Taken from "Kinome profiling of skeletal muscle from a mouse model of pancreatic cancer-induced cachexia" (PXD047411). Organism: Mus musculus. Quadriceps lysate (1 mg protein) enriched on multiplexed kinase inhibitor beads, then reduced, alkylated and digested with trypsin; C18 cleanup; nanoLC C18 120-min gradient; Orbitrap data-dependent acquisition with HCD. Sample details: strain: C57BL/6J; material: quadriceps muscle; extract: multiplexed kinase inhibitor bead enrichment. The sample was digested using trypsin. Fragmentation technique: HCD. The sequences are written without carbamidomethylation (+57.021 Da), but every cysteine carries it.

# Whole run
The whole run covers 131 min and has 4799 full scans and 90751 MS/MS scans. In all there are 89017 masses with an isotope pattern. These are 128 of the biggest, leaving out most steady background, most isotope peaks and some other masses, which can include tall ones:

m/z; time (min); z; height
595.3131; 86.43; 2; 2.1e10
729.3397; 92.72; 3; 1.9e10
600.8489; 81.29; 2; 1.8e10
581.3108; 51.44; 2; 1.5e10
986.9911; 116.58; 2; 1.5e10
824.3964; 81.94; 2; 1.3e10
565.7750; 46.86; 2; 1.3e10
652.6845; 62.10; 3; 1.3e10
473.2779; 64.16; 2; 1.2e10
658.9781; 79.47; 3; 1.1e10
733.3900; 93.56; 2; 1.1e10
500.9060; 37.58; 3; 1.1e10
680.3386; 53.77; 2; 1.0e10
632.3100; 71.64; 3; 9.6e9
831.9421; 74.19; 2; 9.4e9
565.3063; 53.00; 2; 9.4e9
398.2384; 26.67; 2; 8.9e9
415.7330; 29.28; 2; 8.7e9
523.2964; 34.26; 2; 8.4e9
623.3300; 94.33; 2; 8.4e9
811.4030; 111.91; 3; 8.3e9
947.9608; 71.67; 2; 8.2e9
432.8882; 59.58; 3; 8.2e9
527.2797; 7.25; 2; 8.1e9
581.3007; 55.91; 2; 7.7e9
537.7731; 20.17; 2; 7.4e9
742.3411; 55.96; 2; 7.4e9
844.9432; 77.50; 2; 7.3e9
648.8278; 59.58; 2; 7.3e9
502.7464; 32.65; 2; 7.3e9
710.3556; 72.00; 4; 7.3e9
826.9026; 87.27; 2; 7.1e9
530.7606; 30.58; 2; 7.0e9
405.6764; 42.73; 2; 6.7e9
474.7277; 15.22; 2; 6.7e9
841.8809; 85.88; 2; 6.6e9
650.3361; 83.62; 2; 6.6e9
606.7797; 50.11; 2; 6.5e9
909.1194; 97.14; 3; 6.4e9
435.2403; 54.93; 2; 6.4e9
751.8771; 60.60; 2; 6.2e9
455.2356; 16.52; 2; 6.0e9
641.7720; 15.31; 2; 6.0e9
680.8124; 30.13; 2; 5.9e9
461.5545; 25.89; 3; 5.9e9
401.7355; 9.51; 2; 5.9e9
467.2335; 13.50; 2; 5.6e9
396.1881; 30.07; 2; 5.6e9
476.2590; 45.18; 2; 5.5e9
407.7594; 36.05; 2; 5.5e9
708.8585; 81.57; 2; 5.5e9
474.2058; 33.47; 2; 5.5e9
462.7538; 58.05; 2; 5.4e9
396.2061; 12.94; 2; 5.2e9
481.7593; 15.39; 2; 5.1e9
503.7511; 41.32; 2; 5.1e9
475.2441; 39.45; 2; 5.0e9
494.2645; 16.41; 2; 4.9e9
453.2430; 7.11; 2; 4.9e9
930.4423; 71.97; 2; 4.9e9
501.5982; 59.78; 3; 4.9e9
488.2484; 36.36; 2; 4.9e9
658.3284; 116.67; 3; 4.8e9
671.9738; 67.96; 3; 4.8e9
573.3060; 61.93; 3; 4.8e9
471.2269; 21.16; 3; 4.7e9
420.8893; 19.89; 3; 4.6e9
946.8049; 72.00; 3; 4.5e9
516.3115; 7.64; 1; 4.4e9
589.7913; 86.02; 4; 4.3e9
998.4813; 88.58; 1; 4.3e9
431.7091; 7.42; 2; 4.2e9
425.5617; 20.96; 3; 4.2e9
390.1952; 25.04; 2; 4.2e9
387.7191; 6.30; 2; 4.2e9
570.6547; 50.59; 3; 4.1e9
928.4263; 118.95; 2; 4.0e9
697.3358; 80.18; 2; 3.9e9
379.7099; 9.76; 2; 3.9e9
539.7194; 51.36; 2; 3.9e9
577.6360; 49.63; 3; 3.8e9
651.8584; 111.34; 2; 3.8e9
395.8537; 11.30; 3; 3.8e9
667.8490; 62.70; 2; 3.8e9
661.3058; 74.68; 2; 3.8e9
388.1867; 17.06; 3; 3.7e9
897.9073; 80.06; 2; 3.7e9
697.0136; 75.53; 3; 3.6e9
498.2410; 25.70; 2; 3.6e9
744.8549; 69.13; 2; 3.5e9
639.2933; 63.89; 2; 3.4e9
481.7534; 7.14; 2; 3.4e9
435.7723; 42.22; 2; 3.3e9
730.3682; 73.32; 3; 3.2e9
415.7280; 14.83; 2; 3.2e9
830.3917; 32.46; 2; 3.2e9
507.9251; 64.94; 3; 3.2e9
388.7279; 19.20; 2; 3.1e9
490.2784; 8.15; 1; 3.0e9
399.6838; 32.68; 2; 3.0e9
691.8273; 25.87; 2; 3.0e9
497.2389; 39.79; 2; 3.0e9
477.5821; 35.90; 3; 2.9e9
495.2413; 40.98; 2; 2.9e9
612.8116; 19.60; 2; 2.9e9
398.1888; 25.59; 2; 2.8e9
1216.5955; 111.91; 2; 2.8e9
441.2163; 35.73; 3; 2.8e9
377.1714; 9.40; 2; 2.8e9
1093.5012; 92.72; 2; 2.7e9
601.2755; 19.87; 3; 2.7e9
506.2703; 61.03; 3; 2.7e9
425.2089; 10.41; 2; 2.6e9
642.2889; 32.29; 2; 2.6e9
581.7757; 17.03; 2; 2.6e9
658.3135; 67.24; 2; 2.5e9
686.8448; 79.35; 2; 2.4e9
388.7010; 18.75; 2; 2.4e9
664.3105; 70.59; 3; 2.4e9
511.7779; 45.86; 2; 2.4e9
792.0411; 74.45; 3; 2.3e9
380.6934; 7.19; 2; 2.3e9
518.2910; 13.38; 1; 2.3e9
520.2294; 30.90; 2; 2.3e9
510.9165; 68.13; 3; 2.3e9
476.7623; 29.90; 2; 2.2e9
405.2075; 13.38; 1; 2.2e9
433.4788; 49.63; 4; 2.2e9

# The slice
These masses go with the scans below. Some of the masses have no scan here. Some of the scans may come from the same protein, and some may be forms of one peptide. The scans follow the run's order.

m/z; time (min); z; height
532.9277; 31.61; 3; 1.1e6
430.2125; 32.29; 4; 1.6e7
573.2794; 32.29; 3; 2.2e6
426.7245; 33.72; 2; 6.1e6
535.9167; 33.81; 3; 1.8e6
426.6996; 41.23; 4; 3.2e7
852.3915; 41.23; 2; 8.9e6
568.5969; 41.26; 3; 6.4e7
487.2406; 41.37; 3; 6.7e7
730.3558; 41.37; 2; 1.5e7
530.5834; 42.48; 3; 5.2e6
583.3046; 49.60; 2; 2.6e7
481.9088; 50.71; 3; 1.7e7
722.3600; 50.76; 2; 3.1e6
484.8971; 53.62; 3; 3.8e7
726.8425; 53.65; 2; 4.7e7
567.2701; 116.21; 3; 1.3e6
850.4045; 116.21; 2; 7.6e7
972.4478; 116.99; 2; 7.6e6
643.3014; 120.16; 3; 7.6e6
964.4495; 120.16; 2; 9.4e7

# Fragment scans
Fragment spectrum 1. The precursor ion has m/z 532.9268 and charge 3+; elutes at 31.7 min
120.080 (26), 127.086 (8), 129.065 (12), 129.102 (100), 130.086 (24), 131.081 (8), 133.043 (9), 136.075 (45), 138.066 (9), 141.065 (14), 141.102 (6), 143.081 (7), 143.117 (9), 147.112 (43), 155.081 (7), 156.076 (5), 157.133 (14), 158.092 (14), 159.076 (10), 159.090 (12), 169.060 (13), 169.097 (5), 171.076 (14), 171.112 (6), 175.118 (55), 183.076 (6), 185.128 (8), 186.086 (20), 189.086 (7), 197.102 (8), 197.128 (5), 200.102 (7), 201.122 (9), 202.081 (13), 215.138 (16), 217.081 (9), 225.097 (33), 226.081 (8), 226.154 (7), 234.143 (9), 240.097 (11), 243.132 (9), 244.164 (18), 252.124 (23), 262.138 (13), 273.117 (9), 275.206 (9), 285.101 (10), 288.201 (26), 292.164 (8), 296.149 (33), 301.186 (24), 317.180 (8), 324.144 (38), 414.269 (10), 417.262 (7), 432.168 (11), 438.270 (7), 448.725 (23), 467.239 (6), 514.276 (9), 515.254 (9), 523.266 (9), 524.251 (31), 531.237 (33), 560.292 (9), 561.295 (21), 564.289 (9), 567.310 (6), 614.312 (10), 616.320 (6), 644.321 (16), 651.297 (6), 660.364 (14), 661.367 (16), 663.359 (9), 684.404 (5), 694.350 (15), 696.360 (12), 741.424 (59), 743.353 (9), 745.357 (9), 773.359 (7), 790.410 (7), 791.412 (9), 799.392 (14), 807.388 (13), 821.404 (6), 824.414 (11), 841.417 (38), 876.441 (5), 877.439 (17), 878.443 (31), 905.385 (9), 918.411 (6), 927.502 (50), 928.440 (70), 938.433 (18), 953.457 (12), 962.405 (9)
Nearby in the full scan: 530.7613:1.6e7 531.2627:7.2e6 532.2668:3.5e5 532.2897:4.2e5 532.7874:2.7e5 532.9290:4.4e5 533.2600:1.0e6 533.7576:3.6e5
Rank 1: HM[+15.9949]FVLEQEEYKK
How sure: 0.98
Fragment assignments:
* 129.10 = y1-H2O
* 136.08 = Imm-Y
* 147.11 = y1
* 531.24 = b4
* 120.08 = Imm-F
* 130.09 = y1-NH3
* 644.32 = b5
* 807.39 = y6-NH3
* 953.46 = y7
* 696.36 = y5
* 824.41 = y6
* 432.17 = b3
* 285.10 = b2
* 275.21 = y2
* 773.36 = b6
* 438.27 = y3
* 567.31 = y4
* 467.24 = b4-CH4SO

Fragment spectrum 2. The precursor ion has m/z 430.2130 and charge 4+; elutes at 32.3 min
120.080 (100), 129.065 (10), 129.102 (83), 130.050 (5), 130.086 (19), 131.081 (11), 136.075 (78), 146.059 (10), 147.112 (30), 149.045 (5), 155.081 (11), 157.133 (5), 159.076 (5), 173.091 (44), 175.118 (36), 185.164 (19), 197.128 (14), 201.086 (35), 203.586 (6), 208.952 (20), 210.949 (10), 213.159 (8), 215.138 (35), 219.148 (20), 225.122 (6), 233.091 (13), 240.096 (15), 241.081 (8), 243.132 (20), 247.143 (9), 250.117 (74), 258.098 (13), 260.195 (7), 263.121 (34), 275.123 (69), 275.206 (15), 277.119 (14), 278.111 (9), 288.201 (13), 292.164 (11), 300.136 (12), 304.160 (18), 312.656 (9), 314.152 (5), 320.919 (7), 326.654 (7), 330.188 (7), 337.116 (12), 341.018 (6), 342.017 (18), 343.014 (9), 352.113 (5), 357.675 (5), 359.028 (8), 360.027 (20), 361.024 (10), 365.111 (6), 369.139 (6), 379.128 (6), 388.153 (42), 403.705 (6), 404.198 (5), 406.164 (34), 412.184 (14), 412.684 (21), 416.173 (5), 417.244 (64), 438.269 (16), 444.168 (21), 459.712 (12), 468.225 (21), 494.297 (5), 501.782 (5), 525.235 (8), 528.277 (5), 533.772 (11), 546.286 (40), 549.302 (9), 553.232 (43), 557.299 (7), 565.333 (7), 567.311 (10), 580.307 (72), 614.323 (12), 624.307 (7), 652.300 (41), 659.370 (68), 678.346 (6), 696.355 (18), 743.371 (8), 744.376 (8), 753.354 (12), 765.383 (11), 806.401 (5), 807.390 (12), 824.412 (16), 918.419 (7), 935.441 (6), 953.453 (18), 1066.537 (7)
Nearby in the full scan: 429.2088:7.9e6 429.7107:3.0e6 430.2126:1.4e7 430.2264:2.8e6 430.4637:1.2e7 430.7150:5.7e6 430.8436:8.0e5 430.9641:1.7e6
Relative to scan 1, this peptide measures about 121.06 Da heavier. Shared peaks include scan 1's y1, y2, y3, y4, y5, y6 and y7. Moved by the same mass: that scan's b2 to 406.16 (b3 here), b3 to 553.23 (b4 here), b4 to 652.30 (b5 here), b5 to 765.38 (b6 here).
Rank 1: HHMFVLEQEEYKK
How sure: 0.99
Fragment assignments:
* 120.08 = Imm-F
* 129.10 = y1-H2O
* 136.08 = Imm-Y
* 275.12 = b2
* 553.23 = b4
* 388.15 = b3-H2O
* 652.30 = b5
* 406.16 = b3
* 147.11 = y1
* 468.23 = y7-H2O++
* 130.09 = y1-NH3
* 953.45 = y7
* 696.36 = y5
* 438.27 = y3
* 824.41 = y6
* 275.21 = y2
* 277.12 = b4++
* 807.39 = y6-NH3
* 765.38 = b6
* 533.77 = y8++
* 567.31 = y4
* 549.30 = y4-H2O
* 525.24 = a4
* 326.65 = b5++
* 1066.54 = y8
* 624.31 = a5
* 403.71 = y6-H2O++
* 678.35 = y5-H2O
* 935.44 = y7-H2O
* 203.59 = b3++
* 404.20 = y6-NH3++
* 416.17 = internal HMF
* 806.40 = y6-H2O

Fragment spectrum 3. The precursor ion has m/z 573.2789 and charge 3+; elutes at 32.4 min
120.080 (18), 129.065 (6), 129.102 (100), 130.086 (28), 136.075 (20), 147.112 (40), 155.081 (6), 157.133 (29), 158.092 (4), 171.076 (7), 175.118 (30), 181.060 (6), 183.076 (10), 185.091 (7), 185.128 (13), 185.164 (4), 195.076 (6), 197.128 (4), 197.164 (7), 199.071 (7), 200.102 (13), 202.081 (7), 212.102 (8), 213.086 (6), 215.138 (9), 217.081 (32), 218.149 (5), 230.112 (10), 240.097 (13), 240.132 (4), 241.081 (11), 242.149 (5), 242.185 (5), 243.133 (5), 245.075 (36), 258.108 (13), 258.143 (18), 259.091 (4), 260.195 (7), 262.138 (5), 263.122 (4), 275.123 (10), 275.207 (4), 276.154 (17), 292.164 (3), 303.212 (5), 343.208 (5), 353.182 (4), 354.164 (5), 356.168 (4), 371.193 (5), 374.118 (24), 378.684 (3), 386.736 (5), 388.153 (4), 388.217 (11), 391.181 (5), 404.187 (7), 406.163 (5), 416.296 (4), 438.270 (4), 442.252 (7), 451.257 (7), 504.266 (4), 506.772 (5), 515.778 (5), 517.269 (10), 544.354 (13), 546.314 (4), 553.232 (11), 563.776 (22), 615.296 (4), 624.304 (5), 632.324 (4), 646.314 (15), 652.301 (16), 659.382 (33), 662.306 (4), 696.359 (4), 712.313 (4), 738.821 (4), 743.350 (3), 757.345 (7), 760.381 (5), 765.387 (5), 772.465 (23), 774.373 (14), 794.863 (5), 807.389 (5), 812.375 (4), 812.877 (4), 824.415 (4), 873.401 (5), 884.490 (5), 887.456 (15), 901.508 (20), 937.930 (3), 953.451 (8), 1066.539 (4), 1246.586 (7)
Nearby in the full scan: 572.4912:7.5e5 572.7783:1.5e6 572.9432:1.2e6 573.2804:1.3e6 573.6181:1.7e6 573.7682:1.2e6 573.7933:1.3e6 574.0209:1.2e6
Same neutral mass as scan 2, in a different charge state and at about the same time. Recurring here: scan 2's b6, y1, y2, y3, y5, y6, y7 and y8.
Rank 1: HHMFVLEQEEYKK
How sure: 0.99
Fragment assignments:
* 129.10 = y1-H2O
* 147.11 = y1
* 130.09 = y1-NH3
* 136.08 = Imm-Y
* 120.08 = Imm-F
* 652.30 = b5
* 553.23 = b4
* 275.12 = b2
* 953.45 = y7
* 765.39 = b6
* 406.16 = b3
* 624.30 = a5
* 807.39 = y6-NH3
* 696.36 = y5
* 388.15 = b3-H2O
* 824.42 = y6
* 275.21 = y2
* 1066.54 = y8
* 438.27 = y3

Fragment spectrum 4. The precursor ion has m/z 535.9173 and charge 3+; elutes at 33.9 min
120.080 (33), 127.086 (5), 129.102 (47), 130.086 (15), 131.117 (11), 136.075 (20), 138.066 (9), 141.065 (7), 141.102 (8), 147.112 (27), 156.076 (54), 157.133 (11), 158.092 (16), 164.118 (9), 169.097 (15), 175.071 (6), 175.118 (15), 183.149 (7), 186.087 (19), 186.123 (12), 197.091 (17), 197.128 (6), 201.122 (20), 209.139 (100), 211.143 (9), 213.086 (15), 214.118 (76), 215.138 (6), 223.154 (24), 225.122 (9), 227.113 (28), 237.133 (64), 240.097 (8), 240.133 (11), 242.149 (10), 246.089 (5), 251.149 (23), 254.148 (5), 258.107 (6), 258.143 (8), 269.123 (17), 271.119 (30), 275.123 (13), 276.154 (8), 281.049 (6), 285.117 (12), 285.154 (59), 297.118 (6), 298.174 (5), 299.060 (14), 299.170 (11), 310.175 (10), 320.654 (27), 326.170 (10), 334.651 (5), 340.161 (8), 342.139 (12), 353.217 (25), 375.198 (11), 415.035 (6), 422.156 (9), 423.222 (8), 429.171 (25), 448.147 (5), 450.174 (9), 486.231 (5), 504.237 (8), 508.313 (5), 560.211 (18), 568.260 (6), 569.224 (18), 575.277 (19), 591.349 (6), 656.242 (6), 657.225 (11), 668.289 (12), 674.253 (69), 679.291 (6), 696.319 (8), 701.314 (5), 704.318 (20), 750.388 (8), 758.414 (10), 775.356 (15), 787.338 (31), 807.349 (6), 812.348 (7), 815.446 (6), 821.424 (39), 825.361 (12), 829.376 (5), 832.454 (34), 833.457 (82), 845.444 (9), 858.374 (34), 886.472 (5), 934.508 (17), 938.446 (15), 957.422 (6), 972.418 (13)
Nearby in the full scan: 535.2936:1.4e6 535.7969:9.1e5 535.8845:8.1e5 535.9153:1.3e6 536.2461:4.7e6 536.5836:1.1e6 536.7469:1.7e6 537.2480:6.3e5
Rank 1: HHM[+15.9949]FVLEQEEYK
How sure: 0.90
Fragment assignments:
* 129.10 = y1-H2O
* 120.08 = Imm-F
* 147.11 = y1
* 136.08 = Imm-Y
* 569.22 = b4
* 938.45 = y7
* 130.09 = y1-NH3
* 275.12 = b2
* 668.29 = b5
* 825.36 = y6
* 285.12 = b4++
* 310.18 = y2
* 138.07 = b2++
* 422.16 = b3
* 696.32 = y5
* 679.29 = y5-NH3
* 807.35 = y6-H2O
* 568.26 = y4
* 334.65 = b5++

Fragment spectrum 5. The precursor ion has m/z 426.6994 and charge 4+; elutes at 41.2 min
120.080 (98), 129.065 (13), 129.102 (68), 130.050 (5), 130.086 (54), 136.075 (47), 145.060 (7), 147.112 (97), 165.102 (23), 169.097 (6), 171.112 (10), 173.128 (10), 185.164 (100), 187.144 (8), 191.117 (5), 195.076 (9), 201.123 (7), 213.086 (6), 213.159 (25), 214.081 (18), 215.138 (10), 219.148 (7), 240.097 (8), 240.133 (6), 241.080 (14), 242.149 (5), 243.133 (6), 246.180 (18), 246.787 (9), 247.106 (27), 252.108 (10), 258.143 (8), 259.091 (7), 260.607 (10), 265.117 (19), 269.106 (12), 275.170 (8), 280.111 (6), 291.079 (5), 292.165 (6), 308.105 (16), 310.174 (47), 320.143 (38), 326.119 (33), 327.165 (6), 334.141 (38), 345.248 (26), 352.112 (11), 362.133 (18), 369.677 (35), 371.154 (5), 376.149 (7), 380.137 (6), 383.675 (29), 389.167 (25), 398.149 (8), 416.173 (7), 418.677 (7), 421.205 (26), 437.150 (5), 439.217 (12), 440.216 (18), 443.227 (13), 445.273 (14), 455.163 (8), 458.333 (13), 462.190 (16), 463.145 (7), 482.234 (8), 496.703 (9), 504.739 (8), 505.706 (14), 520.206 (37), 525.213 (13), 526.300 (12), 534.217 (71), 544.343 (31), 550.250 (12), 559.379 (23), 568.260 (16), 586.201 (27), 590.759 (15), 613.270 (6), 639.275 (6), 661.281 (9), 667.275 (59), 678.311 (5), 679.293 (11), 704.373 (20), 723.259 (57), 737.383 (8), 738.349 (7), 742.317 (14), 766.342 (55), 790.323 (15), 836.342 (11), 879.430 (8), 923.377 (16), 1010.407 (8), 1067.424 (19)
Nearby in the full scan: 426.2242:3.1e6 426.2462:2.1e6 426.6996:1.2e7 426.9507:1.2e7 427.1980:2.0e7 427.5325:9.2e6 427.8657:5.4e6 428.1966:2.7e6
Against scan 4, the neutral mass is about 98.04 Da heavier. Shared peaks include scan 4's y1, y2 and y4. Shifted by that mass, divided by the ion's charge: that scan's b3 to 520.21 (b4 here), b4 to 667.28 (b5 here), b4++ to 334.14 (b5++ here), b5 to 766.34 (b6 here), b5++ to 383.68 (b6++ here).
Rank 1: NHHMFVLEQEEYK
How sure: 0.99
Fragment assignments:
* 120.08 = Imm-F
* 147.11 = y1
* 129.10 = y1-H2O
* 667.28 = b5
* 766.34 = b6
* 130.09 = y1-NH3
* 310.17 = y2
* 136.08 = Imm-Y
* 334.14 = b5++
* 520.21 = b4
* 383.68 = b6++
* 421.21 = y3-H2O
* 389.17 = b3
* 440.22 = b7++
* 568.26 = y4
* 550.25 = y4-H2O
* 439.22 = y3
* 679.29 = y5-NH3
* 252.11 = b2
* 260.61 = b4++
* 504.74 = b8++
* 879.43 = b7
* 738.35 = a6
* 416.17 = internal HMF
* 292.17 = y2-H2O
* 639.28 = a5
* 371.15 = b3-H2O
* 678.31 = y5-H2O

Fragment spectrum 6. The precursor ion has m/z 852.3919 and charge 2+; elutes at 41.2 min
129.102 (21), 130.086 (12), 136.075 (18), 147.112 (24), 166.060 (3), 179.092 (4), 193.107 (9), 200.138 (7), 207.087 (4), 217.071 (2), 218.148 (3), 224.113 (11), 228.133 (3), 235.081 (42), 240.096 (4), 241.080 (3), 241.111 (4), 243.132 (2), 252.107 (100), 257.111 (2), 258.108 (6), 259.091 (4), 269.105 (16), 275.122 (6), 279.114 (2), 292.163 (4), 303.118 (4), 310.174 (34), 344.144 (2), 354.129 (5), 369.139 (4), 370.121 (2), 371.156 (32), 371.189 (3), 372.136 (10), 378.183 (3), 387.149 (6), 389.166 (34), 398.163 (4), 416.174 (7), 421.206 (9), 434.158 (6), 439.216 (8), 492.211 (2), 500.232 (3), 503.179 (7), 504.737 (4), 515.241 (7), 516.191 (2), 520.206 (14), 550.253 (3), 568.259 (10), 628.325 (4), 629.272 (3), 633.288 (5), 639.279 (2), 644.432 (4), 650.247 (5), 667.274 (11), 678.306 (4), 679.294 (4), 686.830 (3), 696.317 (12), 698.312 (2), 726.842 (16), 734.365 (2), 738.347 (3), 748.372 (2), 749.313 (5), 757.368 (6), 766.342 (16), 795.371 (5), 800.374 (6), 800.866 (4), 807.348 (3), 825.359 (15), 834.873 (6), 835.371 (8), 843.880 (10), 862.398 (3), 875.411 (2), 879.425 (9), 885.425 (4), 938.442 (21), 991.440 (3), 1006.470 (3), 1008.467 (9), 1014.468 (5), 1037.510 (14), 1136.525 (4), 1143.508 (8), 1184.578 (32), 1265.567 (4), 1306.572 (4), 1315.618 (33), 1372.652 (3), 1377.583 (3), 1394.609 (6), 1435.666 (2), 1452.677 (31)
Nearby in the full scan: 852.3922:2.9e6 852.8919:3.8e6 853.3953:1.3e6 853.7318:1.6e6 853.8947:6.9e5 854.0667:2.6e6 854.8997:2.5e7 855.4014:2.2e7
Same neutral mass as scan 5, at another charge and at about the same time. Recurring here: scan 5's b5, b6, b7, b8++, y1, y2, y3 and y4.
Rank 1: NHHMFVLEQEEYK
How sure: 0.99
Fragment assignments:
* 252.11 = b2
* 235.08 = b2-NH3
* 389.17 = b3
* 310.17 = y2
* 1315.62 = y10
* 371.16 = b3-H2O
* 1184.58 = y9
* 1452.68 = y11
* 147.11 = y1
* 938.44 = y7
* 129.10 = y1-H2O
* 136.08 = Imm-Y
* 269.11 = internal HM
* 766.34 = b6
* 726.84 = y11++
* 825.36 = y6
* 520.21 = b4
* 1037.51 = y8
* 130.09 = y1-NH3
* 696.32 = y5
* 667.27 = b5
* 224.11 = a2
* 372.14 = b3-NH3
* 568.26 = y4
* 843.88 = precursor-NH3++
* 421.21 = y3-H2O
* 1008.47 = b8
* 879.43 = b7
* 439.22 = y3
* 503.18 = b4-NH3
* 416.17 = internal HMF
* 515.24 = internal HMFV
* 1394.61 = b11
* 387.15 = internal EQE
* 258.11 = internal EQ
* 275.12 = internal HH
* 749.31 = b6-NH3
* 633.29 = b10++
* 650.25 = b5-NH3
* 795.37 = y12++
* 679.29 = y5-NH3
* 504.74 = b8++
* 292.16 = y2-H2O
* 1265.57 = b10
* 241.11 = internal HM-CO
* 1136.53 = b9
* 240.10 = internal EQ-H2O
* 369.14 = internal EQE-H2O
* 259.09 = internal EE
* 678.31 = y5-H2O
* 378.18 = internal MFV
* 550.25 = y4-H2O
* 371.19 = internal LEQ
* 807.35 = y6-H2O
* 991.44 = b8-NH3
* 241.08 = internal EE-H2O
* 738.35 = a6
* 500.23 = internal LEQE
* 1377.58 = b11-NH3
* 862.40 = b7-NH3
* 639.28 = a5
* 492.21 = a4
* 243.13 = internal LE
* 279.11 = internal MF
* 516.19 = internal EQEE

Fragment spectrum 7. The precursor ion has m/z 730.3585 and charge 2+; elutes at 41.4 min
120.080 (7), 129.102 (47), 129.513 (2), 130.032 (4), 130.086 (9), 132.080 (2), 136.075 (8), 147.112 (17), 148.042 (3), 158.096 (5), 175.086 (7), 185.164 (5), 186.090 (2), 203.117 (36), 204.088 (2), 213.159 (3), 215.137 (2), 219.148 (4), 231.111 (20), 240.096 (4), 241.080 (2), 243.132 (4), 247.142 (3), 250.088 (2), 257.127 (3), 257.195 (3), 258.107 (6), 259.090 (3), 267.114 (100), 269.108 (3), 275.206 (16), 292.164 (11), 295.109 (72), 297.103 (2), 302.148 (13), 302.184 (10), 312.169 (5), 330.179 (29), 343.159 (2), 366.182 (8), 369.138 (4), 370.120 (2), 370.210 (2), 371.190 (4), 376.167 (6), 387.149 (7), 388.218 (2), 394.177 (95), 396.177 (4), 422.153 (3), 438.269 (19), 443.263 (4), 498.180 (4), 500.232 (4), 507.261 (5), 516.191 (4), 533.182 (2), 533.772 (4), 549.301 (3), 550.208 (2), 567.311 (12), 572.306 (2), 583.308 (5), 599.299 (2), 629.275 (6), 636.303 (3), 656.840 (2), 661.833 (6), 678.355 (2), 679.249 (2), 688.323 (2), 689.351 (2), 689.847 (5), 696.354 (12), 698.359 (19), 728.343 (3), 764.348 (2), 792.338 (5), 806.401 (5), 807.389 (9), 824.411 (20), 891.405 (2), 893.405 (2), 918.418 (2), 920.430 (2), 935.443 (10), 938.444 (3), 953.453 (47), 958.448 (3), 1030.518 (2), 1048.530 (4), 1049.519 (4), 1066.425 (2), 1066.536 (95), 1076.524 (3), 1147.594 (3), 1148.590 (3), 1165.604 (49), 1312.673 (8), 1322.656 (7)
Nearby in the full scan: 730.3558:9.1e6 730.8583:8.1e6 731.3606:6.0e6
Against scan 1, this peptide measures about 137.06 Da lighter. The peaks in common include scan 1's y1, y2, y3, y4, y5, y6 and y7. Moved by the same mass: scan 1's b3 to 295.11 (b2 here), b4 to 394.18 (b3 here), b5 to 507.26 (b4 here), b6 to 636.30 (b5 here).
Rank 1: M[+15.9949]FVLEQEEYKK
How sure: 0.99
Fragment assignments:
* 267.11 = a2
* 1066.54 = y8
* 394.18 = b3
* 295.11 = b2
* 1165.60 = y9
* 953.45 = y7
* 129.10 = y1-H2O
* 330.18 = b3-CH4SO
* 231.11 = b2-CH4SO
* 824.41 = y6
* 438.27 = y3
* 698.36 = precursor-CH4SO++
* 147.11 = y1
* 275.21 = y2
* 696.35 = y5
* 567.31 = y4
* 292.16 = internal YK
* 935.44 = y7-H2O
* 130.09 = y1-NH3
* 807.39 = y6-NH3
* 1312.67 = y10
* 366.18 = a3
* 136.08 = Imm-Y
* 387.15 = internal EQE
* 120.08 = Imm-F
* 258.11 = internal EQ
* 376.17 = b3-H2O
* 583.31 = y9++
* 806.40 = y6-H2O
* 507.26 = b4
* 185.16 = internal VL-CO
* 1049.52 = y8-NH3
* 243.13 = internal LE
* 1048.53 = y8-H2O
* 533.77 = y8++
* 369.14 = internal EQE-H2O
* 240.10 = internal EQ-H2O
* 516.19 = internal EQEE
* 371.19 = internal LEQ
* 443.26 = b4-CH4SO
* 500.23 = internal LEQE
* 219.15 = internal FV-CO
* 259.09 = internal EE
* 247.14 = internal FV
* 213.16 = internal VL
* 257.20 = y2-H2O
* 636.30 = b5
* 422.15 = internal EEY
* 1148.59 = y9-H2O isotope
* 1147.59 = y9-H2O
* 549.30 = y4-H2O
* 958.45 = b8-CH4SO
* 572.31 = b5-CH4SO
* 550.21 = internal QEEY
* 656.84 = y10++
* 241.08 = internal EE-H2O
* 215.14 = internal LE-CO
* 893.41 = b7

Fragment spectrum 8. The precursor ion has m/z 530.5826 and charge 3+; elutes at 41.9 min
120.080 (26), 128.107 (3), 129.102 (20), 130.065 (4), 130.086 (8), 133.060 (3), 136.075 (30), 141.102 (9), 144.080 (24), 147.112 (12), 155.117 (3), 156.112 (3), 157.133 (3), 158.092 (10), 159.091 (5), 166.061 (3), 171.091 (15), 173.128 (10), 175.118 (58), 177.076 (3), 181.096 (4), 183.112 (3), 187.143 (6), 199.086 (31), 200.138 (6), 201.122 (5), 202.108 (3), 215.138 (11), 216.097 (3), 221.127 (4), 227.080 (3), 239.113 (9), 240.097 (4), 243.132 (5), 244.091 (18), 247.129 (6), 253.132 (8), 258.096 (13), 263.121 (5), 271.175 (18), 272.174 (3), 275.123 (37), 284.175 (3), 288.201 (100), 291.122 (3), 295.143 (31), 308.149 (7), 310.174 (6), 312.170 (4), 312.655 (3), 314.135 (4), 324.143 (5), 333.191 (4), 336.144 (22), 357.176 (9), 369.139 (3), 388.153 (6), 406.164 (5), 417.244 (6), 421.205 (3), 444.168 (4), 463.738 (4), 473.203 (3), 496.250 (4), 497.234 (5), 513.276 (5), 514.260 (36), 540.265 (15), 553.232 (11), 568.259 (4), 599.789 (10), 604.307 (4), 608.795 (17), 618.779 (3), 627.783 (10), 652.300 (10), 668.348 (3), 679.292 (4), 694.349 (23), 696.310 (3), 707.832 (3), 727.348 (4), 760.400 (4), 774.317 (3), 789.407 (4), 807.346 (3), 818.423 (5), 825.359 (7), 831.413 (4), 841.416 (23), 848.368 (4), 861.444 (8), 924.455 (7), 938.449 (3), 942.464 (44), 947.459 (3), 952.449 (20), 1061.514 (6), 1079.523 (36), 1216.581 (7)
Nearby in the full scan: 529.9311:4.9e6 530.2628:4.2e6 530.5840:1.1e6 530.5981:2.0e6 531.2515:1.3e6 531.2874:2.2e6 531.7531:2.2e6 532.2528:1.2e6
Relative to scan 4, this peptide measures about 16.00 Da lighter. The peaks in common include that scan's b2, y1, y2, y4, y6 and y7. Shifted by that mass: that scan's b4 to 553.23, b5 to 652.30.
Rank 1: HHMFVLEQEEYK
How sure: 0.99
Fragment assignments:
* 275.12 = b2
* 136.08 = Imm-Y
* 120.08 = Imm-F
* 129.10 = y1-H2O
* 147.11 = y1
* 553.23 = b4
* 652.30 = b5
* 130.09 = y1-NH3
* 825.36 = y6
* 247.13 = a2
* 388.15 = b3-H2O
* 310.17 = y2
* 406.16 = b3
* 679.29 = y5-NH3
* 568.26 = y4
* 938.45 = y7
* 807.35 = y6-H2O
* 421.21 = y3-H2O

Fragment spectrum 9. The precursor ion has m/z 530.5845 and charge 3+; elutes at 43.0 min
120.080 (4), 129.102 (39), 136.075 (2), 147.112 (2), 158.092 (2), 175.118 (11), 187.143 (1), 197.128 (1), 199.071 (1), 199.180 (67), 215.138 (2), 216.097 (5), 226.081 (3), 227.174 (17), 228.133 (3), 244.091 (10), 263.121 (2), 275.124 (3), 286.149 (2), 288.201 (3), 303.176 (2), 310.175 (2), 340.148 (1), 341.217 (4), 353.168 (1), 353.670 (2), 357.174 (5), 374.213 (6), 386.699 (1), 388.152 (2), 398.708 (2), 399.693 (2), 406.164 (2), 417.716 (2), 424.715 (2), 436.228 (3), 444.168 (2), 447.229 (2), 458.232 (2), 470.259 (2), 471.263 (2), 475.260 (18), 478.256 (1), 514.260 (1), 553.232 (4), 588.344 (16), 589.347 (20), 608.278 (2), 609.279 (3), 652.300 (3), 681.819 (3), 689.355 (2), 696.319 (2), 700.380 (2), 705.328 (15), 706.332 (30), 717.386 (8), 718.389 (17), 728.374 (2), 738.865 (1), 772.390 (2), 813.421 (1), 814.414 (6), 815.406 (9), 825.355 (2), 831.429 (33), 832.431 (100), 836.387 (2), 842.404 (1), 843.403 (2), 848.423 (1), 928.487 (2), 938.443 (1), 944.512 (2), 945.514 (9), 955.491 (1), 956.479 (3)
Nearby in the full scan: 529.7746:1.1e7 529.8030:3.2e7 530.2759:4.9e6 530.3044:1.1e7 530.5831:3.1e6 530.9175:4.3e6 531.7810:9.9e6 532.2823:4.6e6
Same precursor as scan 8. The peaks in common include scan 8's b2, b3, b4, b5, y1, y2, y6 and y7.
Rank 1: HHMFVLEQEEYK
How sure: 0.90
Fragment assignments:
* 129.10 = y1-H2O
* 120.08 = Imm-F
* 553.23 = b4
* 275.12 = b2
* 652.30 = b5
* 825.36 = y6
* 310.18 = y2
* 388.15 = b3-H2O
* 147.11 = y1
* 136.08 = Imm-Y
* 406.16 = b3
* 696.32 = y5
* 938.44 = y7
* 340.15 = y5-NH3++

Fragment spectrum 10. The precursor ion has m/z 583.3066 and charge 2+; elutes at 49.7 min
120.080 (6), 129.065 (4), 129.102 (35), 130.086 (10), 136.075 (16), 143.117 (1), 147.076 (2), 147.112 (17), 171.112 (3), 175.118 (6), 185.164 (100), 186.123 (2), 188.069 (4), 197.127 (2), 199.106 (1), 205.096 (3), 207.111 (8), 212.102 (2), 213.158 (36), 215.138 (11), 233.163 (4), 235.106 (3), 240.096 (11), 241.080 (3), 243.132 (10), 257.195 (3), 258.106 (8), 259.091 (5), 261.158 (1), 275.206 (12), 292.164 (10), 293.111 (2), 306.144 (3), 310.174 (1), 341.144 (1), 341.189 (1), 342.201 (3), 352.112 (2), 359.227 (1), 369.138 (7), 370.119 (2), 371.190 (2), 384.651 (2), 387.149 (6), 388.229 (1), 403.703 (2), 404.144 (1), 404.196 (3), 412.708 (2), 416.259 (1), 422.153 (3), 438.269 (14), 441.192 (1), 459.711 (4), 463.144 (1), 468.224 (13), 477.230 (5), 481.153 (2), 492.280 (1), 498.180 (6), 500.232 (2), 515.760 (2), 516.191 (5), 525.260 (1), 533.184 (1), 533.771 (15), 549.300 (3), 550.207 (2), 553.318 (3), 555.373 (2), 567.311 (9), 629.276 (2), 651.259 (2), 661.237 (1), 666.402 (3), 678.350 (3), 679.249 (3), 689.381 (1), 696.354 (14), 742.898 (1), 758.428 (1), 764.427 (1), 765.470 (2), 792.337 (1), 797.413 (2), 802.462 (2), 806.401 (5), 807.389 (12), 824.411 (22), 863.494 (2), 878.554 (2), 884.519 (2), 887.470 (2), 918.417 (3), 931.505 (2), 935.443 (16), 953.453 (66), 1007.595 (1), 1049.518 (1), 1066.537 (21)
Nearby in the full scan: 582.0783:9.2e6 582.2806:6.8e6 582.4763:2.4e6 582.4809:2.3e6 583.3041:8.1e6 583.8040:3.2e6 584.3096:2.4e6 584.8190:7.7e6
Compared with scan 3, the neutral mass is about 552.22 Da lighter. The peaks in common include that scan's y1, y2, y3, y5, y6, y7 and y8.
Rank 1: VLEQEEYKK
How sure: 0.99
Fragment assignments:
* 185.16 = a2
* 953.45 = y7
* 213.16 = b2
* 129.10 = y1-H2O
* 824.41 = y6
* 1066.54 = y8
* 147.11 = y1
* 136.08 = Imm-Y
* 935.44 = y7-H2O
* 533.77 = y8++
* 696.35 = y5
* 438.27 = y3
* 468.22 = y7-H2O++
* 807.39 = y6-NH3
* 275.21 = y2
* 215.14 = internal LE-CO
* 240.10 = internal EQ-H2O
* 130.09 = y1-NH3
* 292.16 = internal YK
* 243.13 = internal LE
* 567.31 = y4
* 258.11 = internal EQ
* 369.14 = internal EQE-H2O
* 387.15 = internal EQE
* 806.40 = y6-H2O
* 259.09 = internal EE
* 516.19 = internal EQEE
* 477.23 = y7++
* 404.20 = y6-NH3++
* 241.08 = internal EE-H2O
* 342.20 = b3
* 422.15 = internal EEY
* 549.30 = y4-H2O
* 257.20 = y2-H2O
* 371.19 = internal LEQ
* 403.70 = y6-H2O++
* 412.71 = y6++
* 293.11 = internal EY
* 500.23 = internal LEQE
* 1049.52 = y8-NH3
* 525.26 = y8-NH3++
* 404.14 = internal EEY-H2O

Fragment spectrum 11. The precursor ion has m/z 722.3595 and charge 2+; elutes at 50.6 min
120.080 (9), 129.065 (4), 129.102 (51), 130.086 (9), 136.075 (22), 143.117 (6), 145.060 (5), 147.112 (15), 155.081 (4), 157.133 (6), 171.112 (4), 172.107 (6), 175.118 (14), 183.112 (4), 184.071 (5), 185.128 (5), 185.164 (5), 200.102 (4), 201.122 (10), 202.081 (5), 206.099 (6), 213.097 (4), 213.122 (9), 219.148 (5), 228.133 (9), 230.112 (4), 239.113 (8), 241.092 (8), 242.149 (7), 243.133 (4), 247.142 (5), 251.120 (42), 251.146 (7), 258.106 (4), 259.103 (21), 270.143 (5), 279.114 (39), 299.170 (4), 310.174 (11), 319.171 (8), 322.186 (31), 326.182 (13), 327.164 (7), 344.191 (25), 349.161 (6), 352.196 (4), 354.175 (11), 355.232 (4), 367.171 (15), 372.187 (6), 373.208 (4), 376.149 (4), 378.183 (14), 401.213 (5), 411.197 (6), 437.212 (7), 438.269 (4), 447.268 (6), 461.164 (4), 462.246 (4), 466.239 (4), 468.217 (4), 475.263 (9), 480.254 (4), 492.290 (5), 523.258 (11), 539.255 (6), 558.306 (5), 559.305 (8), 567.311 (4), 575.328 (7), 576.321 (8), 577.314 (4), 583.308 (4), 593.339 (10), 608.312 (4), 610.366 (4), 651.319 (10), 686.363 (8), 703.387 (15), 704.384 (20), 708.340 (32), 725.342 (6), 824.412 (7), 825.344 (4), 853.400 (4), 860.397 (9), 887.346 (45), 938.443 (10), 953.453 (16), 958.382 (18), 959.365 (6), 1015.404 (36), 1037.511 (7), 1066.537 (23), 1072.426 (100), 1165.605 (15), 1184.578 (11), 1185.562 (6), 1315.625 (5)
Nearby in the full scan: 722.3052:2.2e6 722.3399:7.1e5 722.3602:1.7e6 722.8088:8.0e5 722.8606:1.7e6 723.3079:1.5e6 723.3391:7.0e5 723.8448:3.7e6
Against scan 7, the neutral mass is about 16.00 Da lighter. The peaks in common include that scan's y1, y3, y4, y6, y7, y8, y9 and y9++. Moved by the same mass: scan 7's b2 to 279.11, b3 to 378.18.
Rank 1: MFVLEQEEYKK
How sure: 0.99
Fragment assignments:
* 129.10 = y1-H2O
* 251.12 = a2
* 279.11 = b2
* 1066.54 = y8
* 136.08 = Imm-Y
* 953.45 = y7
* 147.11 = y1
* 1165.61 = y9
* 378.18 = b3
* 130.09 = y1-NH3
* 120.08 = Imm-F
* 824.41 = y6
* 438.27 = y3
* 567.31 = y4
* 583.31 = y9++

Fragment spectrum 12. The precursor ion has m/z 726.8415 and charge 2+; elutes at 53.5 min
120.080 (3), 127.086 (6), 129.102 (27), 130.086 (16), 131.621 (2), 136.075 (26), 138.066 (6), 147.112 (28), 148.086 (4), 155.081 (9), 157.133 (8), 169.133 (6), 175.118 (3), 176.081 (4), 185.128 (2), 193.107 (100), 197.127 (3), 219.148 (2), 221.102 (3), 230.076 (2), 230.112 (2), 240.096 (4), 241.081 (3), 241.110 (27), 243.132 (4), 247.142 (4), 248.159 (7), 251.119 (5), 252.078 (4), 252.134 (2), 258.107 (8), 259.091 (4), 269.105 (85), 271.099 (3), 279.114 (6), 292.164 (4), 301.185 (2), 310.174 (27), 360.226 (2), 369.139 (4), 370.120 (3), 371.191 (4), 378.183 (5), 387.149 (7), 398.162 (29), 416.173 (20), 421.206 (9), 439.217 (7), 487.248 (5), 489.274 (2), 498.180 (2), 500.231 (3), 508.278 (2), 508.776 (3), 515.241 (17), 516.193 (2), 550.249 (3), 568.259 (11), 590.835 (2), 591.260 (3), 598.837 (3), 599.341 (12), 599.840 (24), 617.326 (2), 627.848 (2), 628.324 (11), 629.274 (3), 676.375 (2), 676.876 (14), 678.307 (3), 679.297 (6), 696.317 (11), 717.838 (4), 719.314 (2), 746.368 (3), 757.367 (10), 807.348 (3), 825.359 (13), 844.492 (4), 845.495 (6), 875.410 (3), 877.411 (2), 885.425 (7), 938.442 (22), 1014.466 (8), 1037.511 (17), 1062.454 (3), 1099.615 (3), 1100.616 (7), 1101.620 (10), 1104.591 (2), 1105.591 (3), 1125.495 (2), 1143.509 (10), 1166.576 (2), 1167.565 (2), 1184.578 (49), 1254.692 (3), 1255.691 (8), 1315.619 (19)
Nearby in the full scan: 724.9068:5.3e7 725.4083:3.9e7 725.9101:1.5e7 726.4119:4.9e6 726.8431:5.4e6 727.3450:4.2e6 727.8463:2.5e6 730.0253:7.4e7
Compared with scan 8, this peptide measures about 137.06 Da lighter. Recurring here: scan 8's y1, y2, y4, y6 and y7. Shifted by that mass: scan 8's b3 to 269.11 (b2 here), b4 to 416.17 (b3 here), b5 to 515.24 (b4 here).
Rank 1: HMFVLEQEEYK
How sure: 0.99
Fragment assignments:
* 269.11 = b2
* 1184.58 = y9
* 398.16 = b3-H2O
* 147.11 = y1
* 129.10 = y1-H2O
* 241.11 = a2
* 310.17 = y2
* 136.08 = Imm-Y
* 938.44 = y7
* 416.17 = b3
* 1315.62 = y10
* 1037.51 = y8
* 515.24 = b4
* 130.09 = y1-NH3
* 825.36 = y6
* 628.32 = b5
* 696.32 = y5
* 568.26 = y4
* 757.37 = b6
* 1143.51 = b9
* 421.21 = y3-H2O
* 258.11 = internal EQ
* 1014.47 = b8
* 439.22 = y3
* 387.15 = internal EQE
* 885.43 = b7
* 279.11 = internal MF
* 679.30 = y5-NH3
* 378.18 = internal MFV
* 487.25 = a4
* 251.12 = internal MF-CO
* 371.19 = internal LEQ
* 247.14 = internal FV
* 240.10 = internal EQ-H2O
* 369.14 = internal EQE-H2O
* 259.09 = internal EE
* 292.16 = y2-H2O
* 243.13 = internal LE
* 717.84 = precursor-H2O++
* 241.08 = internal EE-H2O
* 500.23 = internal LEQE
* 550.25 = y4-H2O
* 120.08 = Imm-F
* 807.35 = y6-H2O
* 678.31 = y5-H2O
* 219.15 = internal FV-CO
* 360.23 = internal FVL
* 516.19 = internal EQEE
* 1166.58 = y9-H2O
* 1125.50 = b9-H2O
* 230.11 = internal EQ-CO

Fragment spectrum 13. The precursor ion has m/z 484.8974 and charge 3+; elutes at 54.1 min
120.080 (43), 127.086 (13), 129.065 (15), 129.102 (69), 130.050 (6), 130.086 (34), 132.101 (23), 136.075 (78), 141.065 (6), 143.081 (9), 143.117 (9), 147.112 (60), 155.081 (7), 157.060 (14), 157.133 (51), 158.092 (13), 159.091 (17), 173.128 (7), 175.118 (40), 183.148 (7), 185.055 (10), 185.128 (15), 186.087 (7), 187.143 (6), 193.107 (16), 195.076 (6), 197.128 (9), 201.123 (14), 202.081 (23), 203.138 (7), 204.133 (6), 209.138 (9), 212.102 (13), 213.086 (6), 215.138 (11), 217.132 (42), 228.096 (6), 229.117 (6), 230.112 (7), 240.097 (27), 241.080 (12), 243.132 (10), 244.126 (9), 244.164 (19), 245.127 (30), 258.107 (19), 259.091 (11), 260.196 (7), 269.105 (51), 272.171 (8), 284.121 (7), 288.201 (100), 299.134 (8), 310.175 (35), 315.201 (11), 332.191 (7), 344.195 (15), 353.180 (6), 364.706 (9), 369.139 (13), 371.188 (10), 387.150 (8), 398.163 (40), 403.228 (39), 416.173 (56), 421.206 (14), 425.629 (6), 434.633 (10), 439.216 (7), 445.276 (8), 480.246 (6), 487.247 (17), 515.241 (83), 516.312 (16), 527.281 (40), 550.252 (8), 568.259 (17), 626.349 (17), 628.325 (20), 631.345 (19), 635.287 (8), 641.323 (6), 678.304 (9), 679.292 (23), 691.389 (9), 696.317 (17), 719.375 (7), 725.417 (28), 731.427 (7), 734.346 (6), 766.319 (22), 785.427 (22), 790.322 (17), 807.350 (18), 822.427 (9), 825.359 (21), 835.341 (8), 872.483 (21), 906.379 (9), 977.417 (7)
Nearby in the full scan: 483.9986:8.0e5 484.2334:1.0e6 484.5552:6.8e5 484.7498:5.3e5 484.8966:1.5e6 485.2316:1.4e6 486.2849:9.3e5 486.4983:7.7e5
The same neutral mass as scan 12, at another charge. The peaks in common include that scan's b4, b5, y1, y2, y3, y4, y5 and y6.
Rank 1: HMFVLEQEEYK
How sure: 0.99
Fragment assignments:
* 515.24 = b4
* 136.08 = Imm-Y
* 129.10 = y1-H2O
* 147.11 = y1
* 416.17 = b3
* 269.11 = b2
* 120.08 = Imm-F
* 398.16 = b3-H2O
* 310.18 = y2
* 130.09 = y1-NH3
* 679.29 = y5-NH3
* 825.36 = y6
* 628.33 = b5
* 807.35 = y6-H2O
* 487.25 = a4
* 568.26 = y4
* 696.32 = y5
* 421.21 = y3-H2O
* 369.14 = internal EQE-H2O
* 371.19 = internal LEQ
* 678.30 = y5-H2O
* 550.25 = y4-H2O
* 387.15 = internal EQE
* 439.22 = y3
* 353.18 = internal LEQ-H2O

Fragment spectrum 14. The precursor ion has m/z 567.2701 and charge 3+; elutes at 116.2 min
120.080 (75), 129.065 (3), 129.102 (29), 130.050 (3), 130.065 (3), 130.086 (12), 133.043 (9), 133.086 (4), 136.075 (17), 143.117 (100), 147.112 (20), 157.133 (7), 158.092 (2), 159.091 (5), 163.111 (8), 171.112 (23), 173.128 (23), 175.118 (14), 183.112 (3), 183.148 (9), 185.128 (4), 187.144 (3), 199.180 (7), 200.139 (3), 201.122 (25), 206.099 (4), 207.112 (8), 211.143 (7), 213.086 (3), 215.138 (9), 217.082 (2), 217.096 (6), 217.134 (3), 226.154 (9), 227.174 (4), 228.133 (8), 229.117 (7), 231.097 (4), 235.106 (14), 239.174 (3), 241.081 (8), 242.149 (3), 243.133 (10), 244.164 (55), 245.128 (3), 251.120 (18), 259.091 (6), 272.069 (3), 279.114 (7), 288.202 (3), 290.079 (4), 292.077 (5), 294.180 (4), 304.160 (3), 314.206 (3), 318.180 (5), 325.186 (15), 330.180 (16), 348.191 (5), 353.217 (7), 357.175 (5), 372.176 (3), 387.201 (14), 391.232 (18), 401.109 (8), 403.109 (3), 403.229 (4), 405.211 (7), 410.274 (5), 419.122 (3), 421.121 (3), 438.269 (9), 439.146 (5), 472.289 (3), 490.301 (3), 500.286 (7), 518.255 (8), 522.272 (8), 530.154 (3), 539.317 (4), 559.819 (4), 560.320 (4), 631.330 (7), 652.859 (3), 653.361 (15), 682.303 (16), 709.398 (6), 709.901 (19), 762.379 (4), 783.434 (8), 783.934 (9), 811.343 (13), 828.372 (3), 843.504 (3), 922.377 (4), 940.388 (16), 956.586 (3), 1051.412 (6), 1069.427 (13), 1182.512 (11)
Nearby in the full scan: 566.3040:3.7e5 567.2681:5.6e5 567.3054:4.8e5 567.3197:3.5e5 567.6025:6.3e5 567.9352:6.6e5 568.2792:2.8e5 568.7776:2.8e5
Rank 1: GIFSILEEECMFPK
How sure: 0.99
Fragment assignments:
* 143.12 = a2
* 120.08 = Imm-F
* 244.16 = y2
* 129.10 = y1-H2O
* 201.12 = internal SI
* 171.11 = b2
* 173.13 = internal SI-CO
* 147.11 = y1
* 391.23 = y3
* 251.12 = internal MF-CO
* 330.18 = internal IFS-H2O
* 682.30 = y5
* 940.39 = y7
* 387.20 = b4-H2O
* 235.11 = internal FS
* 811.34 = y6
* 1069.43 = y8
* 130.09 = y1-NH3
* 1182.51 = y9
* 243.13 = internal LE
* 133.04 = Imm-C(cam)
* 226.15 = y2-H2O
* 215.14 = internal LE-CO
* 522.27 = y4
* 401.11 = internal EEC-H2O
* 241.08 = internal EE-H2O
* 207.11 = internal FS-CO
* 500.29 = b5-H2O
* 279.11 = internal MF
* 199.18 = internal IL-CO
* 405.21 = b4
* 259.09 = internal EE
* 217.10 = internal FS-H2O
* 1051.41 = y8-H2O
* 348.19 = internal IFS
* 318.18 = b3
* 292.08 = internal CM
* 439.15 = internal CMF
* 290.08 = internal EC
* 922.38 = y7-H2O
* 231.10 = internal EE-CO
* 227.17 = internal IL
* 183.11 = internal SI-H2O
* 217.13 = internal FP-CO
* 245.13 = internal FP
* 372.18 = internal LEE
* 421.12 = internal ECM
* 314.21 = internal SIL
* 272.07 = internal EC-H2O
* 419.12 = internal EEC
* 403.11 = internal ECM-H2O

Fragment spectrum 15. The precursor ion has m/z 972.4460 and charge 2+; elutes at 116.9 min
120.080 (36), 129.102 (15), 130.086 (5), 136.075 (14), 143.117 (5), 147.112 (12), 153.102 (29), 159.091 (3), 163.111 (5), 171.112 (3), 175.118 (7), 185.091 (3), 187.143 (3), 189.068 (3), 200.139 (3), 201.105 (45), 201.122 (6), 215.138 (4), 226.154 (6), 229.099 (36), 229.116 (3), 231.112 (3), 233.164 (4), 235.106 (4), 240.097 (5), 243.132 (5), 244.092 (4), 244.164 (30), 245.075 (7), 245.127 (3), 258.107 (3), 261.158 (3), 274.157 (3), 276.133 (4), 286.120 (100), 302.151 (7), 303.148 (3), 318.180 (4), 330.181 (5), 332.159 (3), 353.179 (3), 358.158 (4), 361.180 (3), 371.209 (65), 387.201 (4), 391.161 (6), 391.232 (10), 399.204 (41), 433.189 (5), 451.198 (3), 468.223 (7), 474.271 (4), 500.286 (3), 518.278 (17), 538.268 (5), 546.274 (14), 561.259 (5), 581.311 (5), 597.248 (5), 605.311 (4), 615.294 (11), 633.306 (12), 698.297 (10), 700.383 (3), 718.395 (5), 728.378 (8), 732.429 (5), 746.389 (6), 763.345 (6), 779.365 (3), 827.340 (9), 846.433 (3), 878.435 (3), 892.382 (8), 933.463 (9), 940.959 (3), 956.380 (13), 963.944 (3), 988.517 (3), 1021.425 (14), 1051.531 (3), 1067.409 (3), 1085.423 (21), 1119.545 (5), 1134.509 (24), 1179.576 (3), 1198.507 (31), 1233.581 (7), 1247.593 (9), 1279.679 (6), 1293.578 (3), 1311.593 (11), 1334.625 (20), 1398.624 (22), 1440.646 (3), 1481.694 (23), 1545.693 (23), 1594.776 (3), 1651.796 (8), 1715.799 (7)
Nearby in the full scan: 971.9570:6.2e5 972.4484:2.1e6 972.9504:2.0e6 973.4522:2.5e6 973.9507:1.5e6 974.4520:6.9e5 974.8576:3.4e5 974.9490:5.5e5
Against scan 14, the neutral mass is about 244.09 Da heavier. The peaks in common include scan 14's y1, y2 and y3.
Rank 1: PMGIFSILEEECM[+15.9949]FPK
How sure: 0.99
Fragment assignments:
* 286.12 = b3
* 371.21 = a4
* 201.11 = a2
* 399.20 = b4
* 120.08 = Imm-F
* 229.10 = b2
* 1198.51 = y9
* 244.16 = y2
* 1134.51 = y9-CH4SO
* 1481.69 = y12-CH4SO
* 1545.69 = y12
* 1398.62 = y11
* 1085.42 = y8
* 1334.63 = y11-CH4SO
* 518.28 = a5
* 129.10 = y1-H2O
* 546.27 = b5
* 1021.43 = y8-CH4SO
* 956.38 = y7
* 633.31 = b6
* 147.11 = y1
* 1311.59 = y10
* 615.29 = b6-H2O
* 391.23 = y3
* 698.30 = y5
* 827.34 = y6
* 1247.59 = y10-CH4SO
* 728.38 = b7-H2O
* 892.38 = y7-CH4SO
* 1651.80 = y14-CH4SO
* 1715.80 = y14
* 302.15 = internal MGI
* 746.39 = b7
* 226.15 = y2-H2O
* 201.12 = internal SI
* 763.35 = y6-CH4SO
* 538.27 = y4
* 143.12 = internal GI-CO
* 130.09 = y1-NH3
* 718.40 = a7
* 243.13 = internal LE
* 235.11 = internal FS
* 215.14 = internal LE-CO
* 605.31 = a6
* 474.27 = y4-CH4SO
* 318.18 = internal GIF
* 233.16 = internal IF-CO
* 1293.58 = y10-H2O
* 171.11 = internal GI
* 245.13 = internal FP
* 189.07 = internal MG
* 988.52 = b9
* 963.94 = precursor-NH3++
* 261.16 = internal IF
* 1067.41 = y8-H2O
* 1594.78 = y13-CH4SO

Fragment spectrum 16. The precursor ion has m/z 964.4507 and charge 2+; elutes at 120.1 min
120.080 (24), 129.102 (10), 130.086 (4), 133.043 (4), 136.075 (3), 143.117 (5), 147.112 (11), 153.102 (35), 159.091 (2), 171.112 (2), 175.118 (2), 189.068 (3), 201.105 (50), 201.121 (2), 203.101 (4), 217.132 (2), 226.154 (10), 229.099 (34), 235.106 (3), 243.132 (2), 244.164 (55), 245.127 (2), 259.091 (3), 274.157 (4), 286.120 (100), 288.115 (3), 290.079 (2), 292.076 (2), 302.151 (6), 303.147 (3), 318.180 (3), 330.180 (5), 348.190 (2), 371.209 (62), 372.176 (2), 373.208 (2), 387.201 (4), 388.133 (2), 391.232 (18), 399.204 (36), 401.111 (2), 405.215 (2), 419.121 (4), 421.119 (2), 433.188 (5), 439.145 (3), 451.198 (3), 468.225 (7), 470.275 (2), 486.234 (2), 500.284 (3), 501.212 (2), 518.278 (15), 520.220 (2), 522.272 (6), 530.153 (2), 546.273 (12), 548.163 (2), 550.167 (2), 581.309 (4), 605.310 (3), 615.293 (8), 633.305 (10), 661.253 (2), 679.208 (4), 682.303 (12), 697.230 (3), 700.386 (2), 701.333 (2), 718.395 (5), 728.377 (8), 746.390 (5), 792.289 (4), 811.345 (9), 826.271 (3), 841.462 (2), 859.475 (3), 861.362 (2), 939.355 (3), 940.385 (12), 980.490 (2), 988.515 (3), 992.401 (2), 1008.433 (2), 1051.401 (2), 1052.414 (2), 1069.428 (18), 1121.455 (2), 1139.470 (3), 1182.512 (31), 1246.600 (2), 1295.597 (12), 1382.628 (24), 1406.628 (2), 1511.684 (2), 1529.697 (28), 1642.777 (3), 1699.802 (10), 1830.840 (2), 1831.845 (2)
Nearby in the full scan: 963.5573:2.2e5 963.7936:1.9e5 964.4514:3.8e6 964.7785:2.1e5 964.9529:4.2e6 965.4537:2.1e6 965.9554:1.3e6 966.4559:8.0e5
Compared with scan 15, this peptide measures about 15.99 Da lighter. Recurring here: that scan's b4, b5, b6, b7, b9, y1, y2 and y3. Moved by the same mass: that scan's y4 to 522.27, y5 to 682.30, y6 to 811.35, y7 to 940.39, y8 to 1069.43.
Rank 1: PMGIFSILEEECMFPK
How sure: 0.99
Fragment assignments:
* 286.12 = b3
* 371.21 = a4
* 244.16 = y2
* 201.11 = a2
* 399.20 = b4
* 229.10 = b2
* 1182.51 = y9
* 1529.70 = y12
* 120.08 = Imm-F
* 1382.63 = y11
* 1069.43 = y8
* 391.23 = y3
* 518.28 = a5
* 682.30 = y5
* 940.39 = y7
* 546.27 = b5
* 1295.60 = y10
* 147.11 = y1
* 129.10 = y1-H2O
* 226.15 = y2-H2O
* 633.31 = b6
* 1699.80 = y14
* 811.35 = y6
* 615.29 = b6-H2O
* 728.38 = b7-H2O
* 522.27 = y4
* 302.15 = internal MGI
* 718.40 = a7
* 143.12 = internal GI-CO
* 746.39 = b7
* 330.18 = internal IFS-H2O
* 133.04 = Imm-C(cam)
* 419.12 = internal EEC
* 130.09 = y1-NH3
* 235.11 = internal FS
* 605.31 = a6
* 439.15 = internal CMF
* 259.09 = internal EE
* 318.18 = internal GIF
* 189.07 = internal MG
* 988.52 = b9
* 859.48 = b8
* 1642.78 = y13
* 1831.85 = y15 isotope
* 171.11 = internal GI
* 372.18 = internal LEE
* 401.11 = internal EEC-H2O
* 421.12 = internal ECM
* 245.13 = internal FP
* 243.13 = internal LE
* 1246.60 = b11
* 292.08 = internal CM
* 405.22 = internal GIFS
* 217.13 = internal FP-CO
* 388.13 = internal EEE
* 348.19 = internal IFS
* 548.16 = internal EEEC
* 1406.63 = b12
* 1830.84 = y15
* 841.46 = b8-H2O
* 290.08 = internal EC
* 1511.68 = y12-H2O
* 201.12 = internal SI

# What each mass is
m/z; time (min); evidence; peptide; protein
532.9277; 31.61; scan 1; HM[+15.9949]FVLEQEEYKK; Myh4 (or a close relative)
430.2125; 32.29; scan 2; HHMFVLEQEEYKK; Myh4 (or a close relative)
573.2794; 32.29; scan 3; HHMFVLEQEEYKK; Myh4 (or a close relative)
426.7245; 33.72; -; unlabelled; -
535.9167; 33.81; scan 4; HHM[+15.9949]FVLEQEEYK; Myh4 (or a close relative)
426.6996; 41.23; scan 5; NHHMFVLEQEEYK; Myh4 (or a close relative)
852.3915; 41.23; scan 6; NHHMFVLEQEEYK; Myh4 (or a close relative)
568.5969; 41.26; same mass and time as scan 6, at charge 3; NHHMFVLEQEEYK; Myh4 (or a close relative)
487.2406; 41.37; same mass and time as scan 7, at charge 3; M[+15.9949]FVLEQEEYKK; Myh4 (or a close relative)
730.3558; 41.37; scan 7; M[+15.9949]FVLEQEEYKK; Myh4 (or a close relative)
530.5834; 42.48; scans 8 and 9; HHMFVLEQEEYK; Myh4 (or a close relative)
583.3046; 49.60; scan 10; VLEQEEYKK; Myh4 (or a close relative)
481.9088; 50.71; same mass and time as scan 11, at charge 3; MFVLEQEEYKK; Myh4 (or a close relative)
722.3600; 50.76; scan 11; MFVLEQEEYKK; Myh4 (or a close relative)
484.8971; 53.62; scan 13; HMFVLEQEEYK; Myh4 (or a close relative)
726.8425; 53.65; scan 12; HMFVLEQEEYK; Myh4 (or a close relative)
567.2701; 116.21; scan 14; GIFSILEEECMFPK; Myh4 (or a close relative)
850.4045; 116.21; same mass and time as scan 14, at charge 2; GIFSILEEECMFPK; Myh4 (or a close relative)
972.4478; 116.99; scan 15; PMGIFSILEEECM[+15.9949]FPK; Myh4 (or a close relative)
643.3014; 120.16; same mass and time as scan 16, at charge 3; PMGIFSILEEECMFPK; Myh4 (or a close relative)
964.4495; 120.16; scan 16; PMGIFSILEEECMFPK; Myh4 (or a close relative)

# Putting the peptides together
- Scans 1, 2, 3, 4, 5, 6, 7, 8, 9, 10, 11, 12, 13, 14, 15 and 16: 9 peptides of Myosin-4 (Myh4, Q5SX39). These scans cover residues 493-506 and 530-545 of its 1939 residues. Each could also come from a close relative.